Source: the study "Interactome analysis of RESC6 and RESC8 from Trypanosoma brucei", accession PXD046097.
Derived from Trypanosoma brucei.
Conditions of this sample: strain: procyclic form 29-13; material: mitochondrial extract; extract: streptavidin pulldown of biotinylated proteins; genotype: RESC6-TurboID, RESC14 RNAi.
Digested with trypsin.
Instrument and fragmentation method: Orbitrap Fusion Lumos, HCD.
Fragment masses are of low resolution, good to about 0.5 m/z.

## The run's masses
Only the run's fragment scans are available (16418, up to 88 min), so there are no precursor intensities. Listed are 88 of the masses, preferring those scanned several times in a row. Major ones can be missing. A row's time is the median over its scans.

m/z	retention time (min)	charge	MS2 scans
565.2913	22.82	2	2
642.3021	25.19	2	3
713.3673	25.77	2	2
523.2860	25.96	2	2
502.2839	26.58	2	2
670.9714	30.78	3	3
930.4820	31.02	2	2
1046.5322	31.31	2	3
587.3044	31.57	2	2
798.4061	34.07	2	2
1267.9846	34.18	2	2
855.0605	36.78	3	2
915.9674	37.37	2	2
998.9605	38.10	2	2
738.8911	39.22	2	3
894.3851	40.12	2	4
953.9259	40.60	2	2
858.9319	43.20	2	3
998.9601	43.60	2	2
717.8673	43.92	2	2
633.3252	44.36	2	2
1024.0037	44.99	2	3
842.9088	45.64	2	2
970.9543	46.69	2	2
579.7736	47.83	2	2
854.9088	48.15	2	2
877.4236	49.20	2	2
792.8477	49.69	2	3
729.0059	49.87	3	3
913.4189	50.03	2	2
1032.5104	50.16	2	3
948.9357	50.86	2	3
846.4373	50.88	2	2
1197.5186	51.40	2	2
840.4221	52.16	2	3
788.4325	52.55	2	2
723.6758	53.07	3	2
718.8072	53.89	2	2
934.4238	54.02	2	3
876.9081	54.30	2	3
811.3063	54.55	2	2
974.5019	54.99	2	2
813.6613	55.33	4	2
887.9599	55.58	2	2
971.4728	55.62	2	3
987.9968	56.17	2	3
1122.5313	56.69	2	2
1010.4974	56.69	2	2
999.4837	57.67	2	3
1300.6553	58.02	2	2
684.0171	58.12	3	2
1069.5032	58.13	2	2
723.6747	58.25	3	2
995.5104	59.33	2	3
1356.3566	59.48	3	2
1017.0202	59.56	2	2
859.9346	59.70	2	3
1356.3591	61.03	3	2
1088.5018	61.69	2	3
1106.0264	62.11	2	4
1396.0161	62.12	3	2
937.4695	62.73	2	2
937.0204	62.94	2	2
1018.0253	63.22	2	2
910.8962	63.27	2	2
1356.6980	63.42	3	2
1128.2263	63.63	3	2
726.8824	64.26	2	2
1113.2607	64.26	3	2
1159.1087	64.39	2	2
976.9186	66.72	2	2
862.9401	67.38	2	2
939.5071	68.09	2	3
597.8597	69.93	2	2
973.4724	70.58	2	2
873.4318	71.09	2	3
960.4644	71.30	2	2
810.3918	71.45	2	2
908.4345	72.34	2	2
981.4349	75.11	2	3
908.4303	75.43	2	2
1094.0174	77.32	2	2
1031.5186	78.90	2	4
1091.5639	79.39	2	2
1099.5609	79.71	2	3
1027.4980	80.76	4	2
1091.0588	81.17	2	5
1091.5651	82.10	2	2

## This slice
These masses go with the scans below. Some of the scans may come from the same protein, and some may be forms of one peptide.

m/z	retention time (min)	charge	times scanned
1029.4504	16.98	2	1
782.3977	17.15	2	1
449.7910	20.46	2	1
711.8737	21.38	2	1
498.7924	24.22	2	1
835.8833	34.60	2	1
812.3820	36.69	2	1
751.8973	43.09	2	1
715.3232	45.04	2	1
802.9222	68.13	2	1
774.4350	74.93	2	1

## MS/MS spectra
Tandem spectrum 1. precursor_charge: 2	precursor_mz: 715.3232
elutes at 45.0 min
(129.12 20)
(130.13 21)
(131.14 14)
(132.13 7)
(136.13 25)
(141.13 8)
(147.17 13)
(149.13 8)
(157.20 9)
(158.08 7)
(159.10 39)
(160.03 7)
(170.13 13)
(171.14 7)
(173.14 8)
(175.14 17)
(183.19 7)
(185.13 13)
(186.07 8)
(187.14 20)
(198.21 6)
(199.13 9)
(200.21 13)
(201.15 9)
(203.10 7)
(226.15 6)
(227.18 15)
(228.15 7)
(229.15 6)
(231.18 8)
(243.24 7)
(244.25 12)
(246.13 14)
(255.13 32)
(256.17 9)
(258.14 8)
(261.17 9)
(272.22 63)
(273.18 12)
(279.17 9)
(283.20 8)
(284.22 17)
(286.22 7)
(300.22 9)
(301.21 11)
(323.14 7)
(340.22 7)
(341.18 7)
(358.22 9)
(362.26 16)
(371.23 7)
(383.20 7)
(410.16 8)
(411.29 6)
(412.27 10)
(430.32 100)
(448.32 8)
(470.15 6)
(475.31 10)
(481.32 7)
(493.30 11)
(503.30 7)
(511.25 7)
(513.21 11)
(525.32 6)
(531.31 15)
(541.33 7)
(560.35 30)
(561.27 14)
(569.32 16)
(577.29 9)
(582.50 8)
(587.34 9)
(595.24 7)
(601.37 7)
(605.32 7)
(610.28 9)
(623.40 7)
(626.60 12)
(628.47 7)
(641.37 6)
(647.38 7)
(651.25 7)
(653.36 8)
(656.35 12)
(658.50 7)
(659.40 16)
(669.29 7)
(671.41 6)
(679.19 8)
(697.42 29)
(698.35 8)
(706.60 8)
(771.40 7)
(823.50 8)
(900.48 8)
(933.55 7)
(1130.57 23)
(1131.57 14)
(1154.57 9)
ID: WITEEDYMTNK (99%)
Protein: Uncharacterized protein (Tb09.244.2670, Q38CY1)
Peak annotations: [(272.22, "a2"), (136.13, "Imm-Y"), (1130.57, "y9"), (130.13, "y1-17"), (129.12, "y1-18"), (362.26, "y3"), (659.40, "b5"), (1131.57, "y9 13C"), (147.17, "y1"), (656.35, "y5"), (244.25, "y2-17"), (493.30, "y4"), (475.31, "y4-18"), (261.17, "y2"), (300.22, "b2"), (900.48, "y7"), (383.20, "b3-18"), (771.40, "y6"), (243.24, "y2-18"), (641.37, "b5-18")]

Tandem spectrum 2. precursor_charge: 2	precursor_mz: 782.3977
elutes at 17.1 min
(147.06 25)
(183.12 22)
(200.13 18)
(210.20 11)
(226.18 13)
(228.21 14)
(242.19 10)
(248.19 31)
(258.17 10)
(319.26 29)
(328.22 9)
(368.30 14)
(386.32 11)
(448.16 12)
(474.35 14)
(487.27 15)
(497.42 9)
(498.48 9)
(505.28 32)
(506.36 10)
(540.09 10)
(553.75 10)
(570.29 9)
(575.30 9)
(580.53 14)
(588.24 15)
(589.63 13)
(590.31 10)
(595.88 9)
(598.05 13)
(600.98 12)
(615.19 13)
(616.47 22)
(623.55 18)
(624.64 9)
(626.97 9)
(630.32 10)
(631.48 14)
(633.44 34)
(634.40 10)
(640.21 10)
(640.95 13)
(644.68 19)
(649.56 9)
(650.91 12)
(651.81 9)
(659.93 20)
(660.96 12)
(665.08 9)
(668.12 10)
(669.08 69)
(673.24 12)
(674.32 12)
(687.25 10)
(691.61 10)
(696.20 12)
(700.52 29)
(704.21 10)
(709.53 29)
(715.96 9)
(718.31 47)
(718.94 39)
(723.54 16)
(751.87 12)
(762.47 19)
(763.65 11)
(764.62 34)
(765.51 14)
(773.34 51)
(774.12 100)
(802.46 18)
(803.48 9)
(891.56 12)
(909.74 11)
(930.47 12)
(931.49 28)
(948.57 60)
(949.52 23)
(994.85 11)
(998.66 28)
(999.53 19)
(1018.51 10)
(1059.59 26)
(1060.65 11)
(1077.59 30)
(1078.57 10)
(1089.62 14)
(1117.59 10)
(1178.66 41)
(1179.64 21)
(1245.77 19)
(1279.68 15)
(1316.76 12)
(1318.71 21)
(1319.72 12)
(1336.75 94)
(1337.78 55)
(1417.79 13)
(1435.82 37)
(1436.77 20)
ID: KVGTTEGEEKGEATK (99%)
Protein: Uncharacterized protein (Tb07.22O10.380, Q57XN5)
Peak annotations: [(1336.75, "y13"), (669.08, "y13^2+"), (948.57, "y9"), (1337.78, "y13 13C"), (773.34, "parent-18^2+"), (718.31, "y14^2+"), (1178.66, "y11"), (1435.82, "y14"), (633.44, "y6"), (505.28, "y5"), (248.19, "y2"), (1077.59, "y10"), (319.26, "y3"), (931.49, "b9"), (1059.59, "b10"), (147.06, "y1"), (949.52, "y9 13C"), (616.47, "b6"), (1179.64, "y11 13C"), (1318.71, "y13-18"), (1436.77, "y14 13C"), (1245.77, "b12"), (762.47, "y7"), (802.46, "b8"), (1279.68, "y12"), (487.27, "b5"), (368.30, "b4-18"), (228.21, "b2"), (1417.79, "b14"), (891.56, "y8"), (1316.76, "b13"), (210.20, "b2-18"), (386.32, "b4"), (763.65, "y7 13C"), (1060.65, "b10 13C"), (1078.57, "y10 13C"), (634.40, "y6 13C"), (506.36, "y5 13C"), (803.48, "b8 13C")]

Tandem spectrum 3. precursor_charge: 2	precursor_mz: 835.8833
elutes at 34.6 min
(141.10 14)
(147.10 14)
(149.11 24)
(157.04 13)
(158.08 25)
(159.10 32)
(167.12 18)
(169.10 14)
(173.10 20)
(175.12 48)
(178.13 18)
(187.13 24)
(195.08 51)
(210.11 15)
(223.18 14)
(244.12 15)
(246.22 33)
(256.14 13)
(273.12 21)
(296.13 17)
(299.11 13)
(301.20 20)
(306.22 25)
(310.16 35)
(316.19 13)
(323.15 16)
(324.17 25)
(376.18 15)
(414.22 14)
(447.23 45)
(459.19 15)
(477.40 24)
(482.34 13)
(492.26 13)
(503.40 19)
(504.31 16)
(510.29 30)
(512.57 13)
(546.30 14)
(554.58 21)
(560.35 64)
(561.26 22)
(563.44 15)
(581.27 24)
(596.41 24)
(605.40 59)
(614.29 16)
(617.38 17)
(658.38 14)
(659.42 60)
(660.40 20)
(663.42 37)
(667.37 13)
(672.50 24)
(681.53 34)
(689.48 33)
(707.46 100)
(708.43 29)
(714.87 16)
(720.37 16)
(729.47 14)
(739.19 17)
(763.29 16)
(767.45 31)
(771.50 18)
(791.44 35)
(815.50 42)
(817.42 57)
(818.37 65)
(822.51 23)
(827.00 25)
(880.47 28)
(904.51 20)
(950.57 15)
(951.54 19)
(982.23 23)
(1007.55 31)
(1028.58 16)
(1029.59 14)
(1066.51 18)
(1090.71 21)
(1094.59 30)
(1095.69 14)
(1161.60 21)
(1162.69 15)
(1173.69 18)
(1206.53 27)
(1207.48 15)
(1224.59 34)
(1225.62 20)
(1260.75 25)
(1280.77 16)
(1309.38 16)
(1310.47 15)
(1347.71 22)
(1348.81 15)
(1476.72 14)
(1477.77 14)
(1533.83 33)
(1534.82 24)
ID: HGEGEAWLADGTHYK (99%)
Protein: Phosphatidylinositol-4-phosphate 5-kinase related (TB927.1.740, Q4GZE4)
Peak annotations: [(605.40, "y5"), (195.08, "b2"), (447.23, "y3"), (791.44, "y7"), (310.16, "y2"), (1224.59, "b12"), (681.53, "b13^2+"), (1533.83, "y14"), (159.10, "Imm-W"), (767.45, "b7 or y14^2+"), (510.29, "b5"), (880.47, "b8"), (1206.53, "b12-18"), (306.22, "b3-18"), (324.17, "b3"), (827.00, "parent-18^2+"), (581.27, "b6"), (1534.82, "y14 13C"), (1347.71, "y12"), (1090.71, "y9"), (1161.60, "y10"), (1225.62, "b12 13C"), (904.51, "y8"), (951.54, "b9"), (1066.51, "b10"), (167.12, "a2"), (296.13, "a3"), (720.37, "y6"), (1207.48, "b12-18 13C"), (1162.69, "y10 13C"), (1348.81, "y12 13C"), (147.10, "y1"), (1477.77, "y13 13C"), (1476.72, "y13"), (482.34, "a5"), (492.26, "b5-18")]

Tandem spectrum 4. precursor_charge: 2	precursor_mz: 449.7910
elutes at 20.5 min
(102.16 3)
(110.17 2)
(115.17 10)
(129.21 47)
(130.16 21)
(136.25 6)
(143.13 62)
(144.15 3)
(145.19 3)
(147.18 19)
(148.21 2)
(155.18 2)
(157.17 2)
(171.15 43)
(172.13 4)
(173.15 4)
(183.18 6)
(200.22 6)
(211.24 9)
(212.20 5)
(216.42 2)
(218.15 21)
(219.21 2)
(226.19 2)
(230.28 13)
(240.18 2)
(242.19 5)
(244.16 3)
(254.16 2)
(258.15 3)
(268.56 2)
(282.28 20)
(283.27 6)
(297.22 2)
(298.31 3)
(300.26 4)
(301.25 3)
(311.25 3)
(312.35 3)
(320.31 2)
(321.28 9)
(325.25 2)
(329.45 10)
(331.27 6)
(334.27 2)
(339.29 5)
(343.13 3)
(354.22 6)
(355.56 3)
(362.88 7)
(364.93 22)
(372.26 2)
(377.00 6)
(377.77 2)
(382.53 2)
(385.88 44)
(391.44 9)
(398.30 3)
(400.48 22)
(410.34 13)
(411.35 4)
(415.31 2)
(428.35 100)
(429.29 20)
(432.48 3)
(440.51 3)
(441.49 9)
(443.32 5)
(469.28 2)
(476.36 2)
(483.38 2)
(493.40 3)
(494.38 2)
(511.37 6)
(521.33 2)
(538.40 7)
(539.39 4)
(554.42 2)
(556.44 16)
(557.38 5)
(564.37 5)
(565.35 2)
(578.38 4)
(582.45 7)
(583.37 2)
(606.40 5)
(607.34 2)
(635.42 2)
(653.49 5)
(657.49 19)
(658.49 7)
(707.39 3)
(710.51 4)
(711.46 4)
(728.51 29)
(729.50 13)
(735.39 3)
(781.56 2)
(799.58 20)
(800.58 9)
ID: VAATKPLAK (99%)
Protein: Histone H1 (H1G76, Q9NFJ4)
Peak annotations: [(428.35, "y4"), (143.13, "a2"), (129.21, "y1-18"), (171.15, "b2"), (728.51, "y7"), (400.48, "y8^2+"), (364.93, "y7^2+"), (218.15, "y2"), (429.29, "y4 13C"), (799.58, "y8"), (657.49, "y6"), (147.18, "y1"), (556.44, "y5"), (410.34, "y4-18"), (729.50, "y7 13C"), (329.45, "y6^2+"), (391.44, "y8-18^2+"), (800.58, "y8 13C"), (658.49, "y6 13C"), (200.22, "y2-18"), (331.27, "y3"), (242.19, "b3"), (557.38, "y5 13C"), (710.51, "y7-18"), (325.25, "b4-18"), (781.56, "y8-18")]

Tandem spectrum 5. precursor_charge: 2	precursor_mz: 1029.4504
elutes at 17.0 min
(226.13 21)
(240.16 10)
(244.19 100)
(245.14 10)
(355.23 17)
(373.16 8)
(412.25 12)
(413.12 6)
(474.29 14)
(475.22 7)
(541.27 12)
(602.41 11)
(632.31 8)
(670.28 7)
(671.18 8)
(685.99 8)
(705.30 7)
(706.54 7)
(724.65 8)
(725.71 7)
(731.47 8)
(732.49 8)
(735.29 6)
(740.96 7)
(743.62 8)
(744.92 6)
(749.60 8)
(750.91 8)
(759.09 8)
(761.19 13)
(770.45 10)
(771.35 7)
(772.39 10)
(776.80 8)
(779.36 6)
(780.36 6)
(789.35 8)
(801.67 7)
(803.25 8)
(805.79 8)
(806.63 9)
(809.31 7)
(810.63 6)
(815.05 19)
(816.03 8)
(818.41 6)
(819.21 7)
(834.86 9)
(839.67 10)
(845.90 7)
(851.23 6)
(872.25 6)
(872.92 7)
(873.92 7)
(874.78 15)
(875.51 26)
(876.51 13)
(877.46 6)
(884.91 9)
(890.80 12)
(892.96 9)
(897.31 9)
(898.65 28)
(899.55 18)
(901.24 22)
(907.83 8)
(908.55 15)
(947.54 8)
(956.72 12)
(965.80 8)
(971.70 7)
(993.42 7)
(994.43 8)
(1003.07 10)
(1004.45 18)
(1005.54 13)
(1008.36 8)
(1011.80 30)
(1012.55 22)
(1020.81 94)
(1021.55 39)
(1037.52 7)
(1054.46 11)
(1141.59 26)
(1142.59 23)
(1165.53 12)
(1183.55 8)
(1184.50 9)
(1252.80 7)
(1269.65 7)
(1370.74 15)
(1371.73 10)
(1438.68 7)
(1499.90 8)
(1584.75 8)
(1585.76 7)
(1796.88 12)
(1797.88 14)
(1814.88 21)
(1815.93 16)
ID: EQGDEETQHEGSEKTEPK (99%)
Protein: Uncharacterized protein (Tb07.22O10.380, Q57XN5)
Peak annotations: [(244.19, "y2"), (1020.81, "parent-18^2+"), (1141.59, "y10"), (875.51, "y8"), (1142.59, "y10 13C"), (226.13, "y2-18"), (1814.88, "b16"), (815.05, "y14^2+"), (1004.45, "y9"), (355.23, "y3-18"), (1815.93, "b16 13C"), (1370.74, "y12"), (474.29, "y4"), (1005.54, "y9 13C"), (876.51, "y8 13C"), (541.27, "b5-18"), (1165.53, "b10-18"), (412.25, "b4-18"), (602.41, "y5"), (1054.46, "b9"), (772.39, "b7-17"), (1371.73, "y12 13C"), (240.16, "b2-18"), (685.99, "y12^2+"), (789.35, "b7"), (671.18, "b6-17"), (731.47, "y6"), (1183.55, "b10"), (373.16, "y3"), (1584.75, "b14"), (1585.76, "b14 13C"), (1037.52, "b9-17"), (1438.68, "b13-18"), (670.28, "b6-18"), (1269.65, "y11"), (818.41, "y7")]

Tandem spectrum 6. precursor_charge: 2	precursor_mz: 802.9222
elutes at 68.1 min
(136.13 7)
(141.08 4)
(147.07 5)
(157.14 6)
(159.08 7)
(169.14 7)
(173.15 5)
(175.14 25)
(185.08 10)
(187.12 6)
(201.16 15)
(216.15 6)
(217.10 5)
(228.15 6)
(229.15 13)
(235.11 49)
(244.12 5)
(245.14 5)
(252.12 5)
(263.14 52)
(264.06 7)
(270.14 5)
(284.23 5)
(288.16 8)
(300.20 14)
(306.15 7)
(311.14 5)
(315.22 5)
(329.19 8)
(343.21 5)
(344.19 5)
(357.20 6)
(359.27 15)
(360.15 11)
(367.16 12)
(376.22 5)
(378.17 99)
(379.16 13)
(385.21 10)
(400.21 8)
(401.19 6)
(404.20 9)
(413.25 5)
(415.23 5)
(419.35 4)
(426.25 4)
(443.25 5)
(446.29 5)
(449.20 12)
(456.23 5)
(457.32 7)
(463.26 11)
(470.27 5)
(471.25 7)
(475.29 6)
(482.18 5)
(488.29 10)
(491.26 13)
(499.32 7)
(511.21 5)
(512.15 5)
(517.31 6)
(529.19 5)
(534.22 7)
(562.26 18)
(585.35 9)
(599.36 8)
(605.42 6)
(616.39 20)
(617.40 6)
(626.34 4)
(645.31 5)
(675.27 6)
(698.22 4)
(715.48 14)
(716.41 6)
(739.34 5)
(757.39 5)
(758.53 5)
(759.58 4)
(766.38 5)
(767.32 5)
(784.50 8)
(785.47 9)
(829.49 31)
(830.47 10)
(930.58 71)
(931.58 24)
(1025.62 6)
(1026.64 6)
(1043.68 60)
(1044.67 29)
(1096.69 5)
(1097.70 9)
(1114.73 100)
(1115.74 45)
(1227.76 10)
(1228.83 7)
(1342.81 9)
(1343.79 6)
ID: DFDIALTNVQEALR (99%)
Protein: tryptophan--tRNA ligase (Tb08.26N11.840, Q581V8)
Peak annotations: [(1114.73, "y10"), (378.17, "b3"), (930.58, "y8"), (1043.68, "y9"), (263.14, "b2"), (235.11, "a2"), (1115.74, "y10 13C"), (829.49, "y7"), (1044.67, "y9 13C"), (175.14, "y1"), (931.58, "y8 13C"), (616.39, "y5"), (562.26, "b5"), (359.27, "y3"), (715.48, "y6"), (379.16, "b3 13C"), (491.26, "b4"), (463.26, "a4"), (488.29, "y4"), (830.47, "y7 13C"), (1227.76, "y11"), (1097.70, "y10-17"), (1342.81, "y12"), (288.16, "y2"), (599.36, "y5-17"), (534.22, "a5"), (471.25, "y4-17"), (1228.83, "y11 13C"), (157.14, "y1-18"), (1026.64, "y9-17"), (1025.62, "y9-18"), (716.41, "y6 13C"), (1343.79, "y12 13C"), (617.40, "y5 13C"), (1096.69, "y10-18"), (415.23, "y7^2+"), (270.14, "y2-18"), (470.27, "y4-18")]

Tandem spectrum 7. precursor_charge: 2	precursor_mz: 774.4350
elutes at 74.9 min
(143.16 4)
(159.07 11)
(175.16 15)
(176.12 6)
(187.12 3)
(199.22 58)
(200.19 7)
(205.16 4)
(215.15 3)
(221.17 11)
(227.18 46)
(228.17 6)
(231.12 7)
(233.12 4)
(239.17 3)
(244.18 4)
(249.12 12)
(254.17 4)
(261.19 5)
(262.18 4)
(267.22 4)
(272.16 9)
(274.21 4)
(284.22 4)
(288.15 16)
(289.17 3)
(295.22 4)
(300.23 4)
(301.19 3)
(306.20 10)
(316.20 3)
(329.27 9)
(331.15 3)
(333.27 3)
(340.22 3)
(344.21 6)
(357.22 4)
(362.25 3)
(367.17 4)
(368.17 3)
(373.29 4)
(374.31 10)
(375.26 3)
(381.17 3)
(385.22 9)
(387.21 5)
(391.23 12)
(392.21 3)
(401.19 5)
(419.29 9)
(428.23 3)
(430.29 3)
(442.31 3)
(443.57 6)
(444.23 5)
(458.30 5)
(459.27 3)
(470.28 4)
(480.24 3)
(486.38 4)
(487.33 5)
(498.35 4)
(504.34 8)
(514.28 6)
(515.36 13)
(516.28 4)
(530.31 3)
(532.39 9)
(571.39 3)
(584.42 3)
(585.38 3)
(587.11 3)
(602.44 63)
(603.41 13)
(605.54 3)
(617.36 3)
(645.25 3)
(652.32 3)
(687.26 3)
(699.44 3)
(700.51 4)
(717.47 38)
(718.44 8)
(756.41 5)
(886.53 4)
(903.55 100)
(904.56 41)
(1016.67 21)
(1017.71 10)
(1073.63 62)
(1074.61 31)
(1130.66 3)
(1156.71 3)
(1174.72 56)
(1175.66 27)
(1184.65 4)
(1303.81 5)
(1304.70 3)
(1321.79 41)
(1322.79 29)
ID: LLFTGIWDSGALVR (99%)
Protein: Phosphatidylinositol-4-phosphate 5-kinase related (TB927.1.740, Q4GZE4)
Peak annotations: [(903.55, "y8"), (602.44, "y6"), (1073.63, "y10"), (199.22, "a2"), (1174.72, "y11"), (227.18, "b2"), (904.56, "y8 13C"), (1321.79, "y12"), (717.47, "y7"), (1074.61, "y10 13C"), (1322.79, "y12 13C"), (1175.66, "y11 13C"), (1016.67, "y9"), (175.16, "y1"), (515.36, "y5"), (603.41, "y6 13C"), (159.07, "Imm-W"), (1017.71, "y9 13C"), (374.31, "b3"), (532.39, "b5"), (718.44, "y7 13C"), (504.34, "a5"), (514.28, "b5-18"), (1303.81, "y12-18"), (498.35, "y5-17"), (886.53, "y8-17"), (274.21, "y2"), (700.51, "y7-17"), (516.28, "y5 13C"), (584.42, "y6-18"), (1156.71, "y11-18"), (699.44, "y7-18"), (375.26, "b3 13C")]

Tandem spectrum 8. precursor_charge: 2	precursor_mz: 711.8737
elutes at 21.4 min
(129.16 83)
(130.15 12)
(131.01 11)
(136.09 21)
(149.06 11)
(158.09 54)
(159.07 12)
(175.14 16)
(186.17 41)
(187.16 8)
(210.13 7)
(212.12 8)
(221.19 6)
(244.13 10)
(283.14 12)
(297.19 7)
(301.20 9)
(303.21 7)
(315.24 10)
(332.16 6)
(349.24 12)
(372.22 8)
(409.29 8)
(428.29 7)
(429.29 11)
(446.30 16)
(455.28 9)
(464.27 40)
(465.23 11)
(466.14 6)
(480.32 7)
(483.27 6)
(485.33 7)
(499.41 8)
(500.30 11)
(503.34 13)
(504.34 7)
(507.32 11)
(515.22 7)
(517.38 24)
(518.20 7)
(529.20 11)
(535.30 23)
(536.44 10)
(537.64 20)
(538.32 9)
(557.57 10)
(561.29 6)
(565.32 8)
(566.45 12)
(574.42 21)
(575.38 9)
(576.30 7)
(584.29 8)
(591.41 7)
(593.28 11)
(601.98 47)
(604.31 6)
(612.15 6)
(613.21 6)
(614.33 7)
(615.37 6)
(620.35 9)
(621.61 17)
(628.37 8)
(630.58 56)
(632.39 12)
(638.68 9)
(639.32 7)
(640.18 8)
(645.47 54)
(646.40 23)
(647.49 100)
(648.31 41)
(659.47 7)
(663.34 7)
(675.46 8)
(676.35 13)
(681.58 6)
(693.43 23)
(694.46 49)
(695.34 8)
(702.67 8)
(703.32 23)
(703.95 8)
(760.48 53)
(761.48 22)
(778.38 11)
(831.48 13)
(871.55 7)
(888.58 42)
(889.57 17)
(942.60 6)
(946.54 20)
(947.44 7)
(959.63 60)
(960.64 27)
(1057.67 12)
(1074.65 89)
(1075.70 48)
ID: YGKDAQDAASLRK (99%)
Protein: Uncharacterized protein (Tb07.26A24.630, Q57X78)
Peak annotations: [(1074.65, "y10"), (129.16, "y1-18"), (959.63, "y9"), (630.58, "y12^2+"), (645.47, "y6"), (760.48, "y7"), (1075.70, "y10 13C"), (601.98, "y11^2+"), (888.58, "y8"), (464.27, "b4"), (960.64, "y9 13C"), (517.38, "b5-18"), (535.30, "b5"), (646.40, "y6 13C"), (761.48, "y7 13C"), (574.42, "y5"), (889.57, "y8 13C"), (446.30, "b4-18"), (503.34, "y4"), (831.48, "b8-18"), (349.24, "b3"), (465.23, "b4 13C"), (778.38, "b7"), (507.32, "a5"), (536.44, "b5 13C"), (575.38, "y5 13C"), (303.21, "y2"), (480.32, "y9^2+"), (871.55, "y8-17"), (663.34, "b6"), (485.33, "y4-18"), (332.16, "b3-17"), (221.19, "b2"), (942.60, "y9-17")]

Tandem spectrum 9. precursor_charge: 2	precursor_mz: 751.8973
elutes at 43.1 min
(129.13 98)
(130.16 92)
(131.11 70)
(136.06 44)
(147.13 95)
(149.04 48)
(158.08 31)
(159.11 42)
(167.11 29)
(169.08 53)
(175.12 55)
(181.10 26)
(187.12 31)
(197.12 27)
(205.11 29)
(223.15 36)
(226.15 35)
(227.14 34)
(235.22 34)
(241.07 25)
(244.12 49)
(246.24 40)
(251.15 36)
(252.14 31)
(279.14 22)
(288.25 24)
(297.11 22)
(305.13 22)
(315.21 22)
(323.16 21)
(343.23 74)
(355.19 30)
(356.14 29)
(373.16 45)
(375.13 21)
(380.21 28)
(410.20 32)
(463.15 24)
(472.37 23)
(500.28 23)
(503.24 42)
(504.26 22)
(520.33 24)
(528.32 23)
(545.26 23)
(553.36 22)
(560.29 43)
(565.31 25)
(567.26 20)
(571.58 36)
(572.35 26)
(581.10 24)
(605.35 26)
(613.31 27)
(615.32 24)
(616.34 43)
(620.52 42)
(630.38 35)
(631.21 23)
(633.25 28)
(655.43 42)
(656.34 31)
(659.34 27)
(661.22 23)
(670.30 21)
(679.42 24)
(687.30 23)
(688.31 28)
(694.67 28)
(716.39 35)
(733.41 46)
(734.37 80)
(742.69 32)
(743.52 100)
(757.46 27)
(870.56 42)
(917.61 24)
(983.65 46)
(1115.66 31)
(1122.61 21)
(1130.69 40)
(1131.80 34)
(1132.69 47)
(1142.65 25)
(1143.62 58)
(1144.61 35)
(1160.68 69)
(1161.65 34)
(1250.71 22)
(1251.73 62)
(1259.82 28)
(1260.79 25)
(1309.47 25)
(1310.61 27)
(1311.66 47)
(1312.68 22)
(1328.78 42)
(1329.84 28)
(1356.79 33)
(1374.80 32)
ID: QDEFLLREEPVK (99%)
Protein: ATP synthase subunit delta, mitochondrial (Tb427.06.4990, P0DPG2)
Peak annotations: [(129.13, "y1-18"), (147.13, "y1"), (343.23, "y3"), (1160.68, "b9"), (244.12, "b2"), (983.65, "y8"), (373.16, "b3"), (870.56, "y7"), (503.24, "b4-17"), (1130.69, "y9"), (246.24, "y2"), (630.38, "y10^2+"), (226.15, "b2-18"), (1161.65, "b9 13C"), (1131.80, "y9 13C"), (1356.79, "b11"), (742.69, "parent-18^2+"), (1374.80, "y11"), (355.19, "b3-18"), (633.25, "b5"), (1259.82, "y10"), (757.46, "y6"), (605.35, "a5"), (1260.79, "y10 13C"), (1142.65, "b9-18"), (520.33, "b4"), (615.32, "b5-18"), (472.37, "y4")]

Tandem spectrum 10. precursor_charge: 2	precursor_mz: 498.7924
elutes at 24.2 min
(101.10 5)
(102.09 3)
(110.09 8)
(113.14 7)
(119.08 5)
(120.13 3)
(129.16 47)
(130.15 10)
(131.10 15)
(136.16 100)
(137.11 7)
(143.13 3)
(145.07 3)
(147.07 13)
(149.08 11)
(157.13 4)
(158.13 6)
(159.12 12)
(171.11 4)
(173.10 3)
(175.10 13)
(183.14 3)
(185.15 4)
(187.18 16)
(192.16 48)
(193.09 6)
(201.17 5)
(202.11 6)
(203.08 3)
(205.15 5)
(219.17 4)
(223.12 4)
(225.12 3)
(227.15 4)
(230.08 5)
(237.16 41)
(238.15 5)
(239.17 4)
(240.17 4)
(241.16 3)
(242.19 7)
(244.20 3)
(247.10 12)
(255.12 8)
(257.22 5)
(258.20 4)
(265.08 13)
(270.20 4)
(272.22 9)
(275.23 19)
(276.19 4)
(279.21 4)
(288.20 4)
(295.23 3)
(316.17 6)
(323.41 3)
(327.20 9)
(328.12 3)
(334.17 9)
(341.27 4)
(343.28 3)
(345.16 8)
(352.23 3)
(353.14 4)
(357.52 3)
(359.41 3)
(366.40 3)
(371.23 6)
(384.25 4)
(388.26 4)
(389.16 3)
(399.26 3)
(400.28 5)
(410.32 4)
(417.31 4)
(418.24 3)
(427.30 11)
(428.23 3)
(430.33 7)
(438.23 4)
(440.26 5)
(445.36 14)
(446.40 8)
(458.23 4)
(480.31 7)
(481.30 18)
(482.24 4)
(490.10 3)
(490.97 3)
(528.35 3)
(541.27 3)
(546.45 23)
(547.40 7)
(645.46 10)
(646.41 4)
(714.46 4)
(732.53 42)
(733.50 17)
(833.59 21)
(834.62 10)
ID: YTSVTGLKK (99%)
Protein: Uncharacterized protein (Tb07.26A24.630, Q57X78)
Peak annotations: [(129.16, "y1-18"), (732.53, "y7"), (237.16, "a2"), (546.45, "y5"), (833.59, "y8"), (275.23, "y2"), (733.50, "y7 13C"), (445.36, "y4"), (147.07, "y1"), (265.08, "b2"), (247.10, "b2-18"), (427.30, "y4-18"), (834.62, "y8 13C"), (645.46, "y6"), (334.17, "b3-18"), (547.40, "y5 13C"), (257.22, "y2-18"), (388.26, "y3"), (714.46, "y7-18"), (646.41, "y6 13C"), (352.23, "b3"), (528.35, "y5-18")]

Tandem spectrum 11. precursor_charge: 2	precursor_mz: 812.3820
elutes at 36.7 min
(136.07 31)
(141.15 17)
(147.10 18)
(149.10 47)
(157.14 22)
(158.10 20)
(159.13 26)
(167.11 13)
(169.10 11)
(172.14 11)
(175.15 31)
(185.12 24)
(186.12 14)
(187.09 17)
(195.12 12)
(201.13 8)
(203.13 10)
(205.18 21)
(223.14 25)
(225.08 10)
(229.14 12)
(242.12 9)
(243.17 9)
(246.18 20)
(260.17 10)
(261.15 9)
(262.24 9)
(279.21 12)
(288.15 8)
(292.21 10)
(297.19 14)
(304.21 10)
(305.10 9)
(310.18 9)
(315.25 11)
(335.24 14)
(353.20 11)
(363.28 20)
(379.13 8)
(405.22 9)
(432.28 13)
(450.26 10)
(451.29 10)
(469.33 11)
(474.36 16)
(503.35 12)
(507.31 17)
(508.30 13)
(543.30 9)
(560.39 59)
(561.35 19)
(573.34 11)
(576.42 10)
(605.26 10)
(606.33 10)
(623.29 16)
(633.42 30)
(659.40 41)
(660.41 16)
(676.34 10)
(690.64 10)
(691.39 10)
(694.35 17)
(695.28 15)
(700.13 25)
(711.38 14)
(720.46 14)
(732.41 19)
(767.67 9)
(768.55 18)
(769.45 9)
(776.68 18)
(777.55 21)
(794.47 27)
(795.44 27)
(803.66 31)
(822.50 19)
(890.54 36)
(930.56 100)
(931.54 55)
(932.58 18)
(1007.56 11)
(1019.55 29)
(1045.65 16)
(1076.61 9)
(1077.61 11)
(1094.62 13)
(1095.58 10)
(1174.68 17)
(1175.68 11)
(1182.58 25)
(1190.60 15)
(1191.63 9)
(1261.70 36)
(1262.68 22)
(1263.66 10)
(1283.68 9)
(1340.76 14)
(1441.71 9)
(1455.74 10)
ID: APGHSEDPLNVGSMGR (99%)
Protein: Uncharacterized protein (Tb09.244.2670, Q38CY1)
Peak annotations: [(930.56, "y9"), (931.54, "y9 13C"), (1261.70, "y12"), (175.15, "y1"), (803.66, "parent-18^2+"), (700.13, "y13^2+"), (1262.68, "y12 13C"), (363.28, "y3 or b4"), (507.31, "y5"), (1174.68, "y11 or b12"), (694.35, "b7"), (141.15, "a2"), (1045.65, "y10"), (335.24, "a4"), (720.46, "y7"), (432.28, "b5-18 or y4-18"), (169.10, "b2"), (676.34, "b7-18"), (1455.74, "y14"), (450.26, "y4 or b5")]

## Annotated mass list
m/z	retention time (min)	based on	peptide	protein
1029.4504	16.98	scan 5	EQGDEETQHEGSEKTEPK	Tb07.22O10.380
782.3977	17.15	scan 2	KVGTTEGEEKGEATK	Tb07.22O10.380
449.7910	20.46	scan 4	VAATKPLAK	H1G76
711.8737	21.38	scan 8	YGKDAQDAASLRK	Tb07.26A24.630
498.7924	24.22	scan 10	YTSVTGLKK	Tb07.26A24.630
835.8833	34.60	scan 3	HGEGEAWLADGTHYK	TB927.1.740
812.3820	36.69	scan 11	APGHSEDPLNVGSMGR	Uncharacterized protein (Q38CY1)
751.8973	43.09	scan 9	QDEFLLREEPVK	Tb427.06.4990
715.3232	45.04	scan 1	WITEEDYMTNK	Uncharacterized protein (Q38CY1)
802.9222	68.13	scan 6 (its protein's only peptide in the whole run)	DFDIALTNVQEALR	Tb08.26N11.840 (rests on one peptide)
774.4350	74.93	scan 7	LLFTGIWDSGALVR	TB927.1.740

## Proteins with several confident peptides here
- Scans 1 and 11: 2 peptides of Uncharacterized protein (Tb09.244.2670, Q38CY1). These scans cover residues 329-339 and 462-477 of its 535 residues.
- Scans 2 and 5: 2 peptides of Uncharacterized protein (Tb07.22O10.380, Q57XN5). These scans cover residues 603-620 and 657-671 of its 951 residues.
- Scans 3 and 7: 2 peptides of Phosphatidylinositol-4-phosphate 5-kinase related (TB927.1.740, Q4GZE4). These scans cover residues 80-94 and 232-245 of its 435 residues.
- Scans 8 and 10: 2 peptides of Uncharacterized protein (Tb07.26A24.630, Q57X78). These scans cover residues 81-89 and 254-266 of its 275 residues.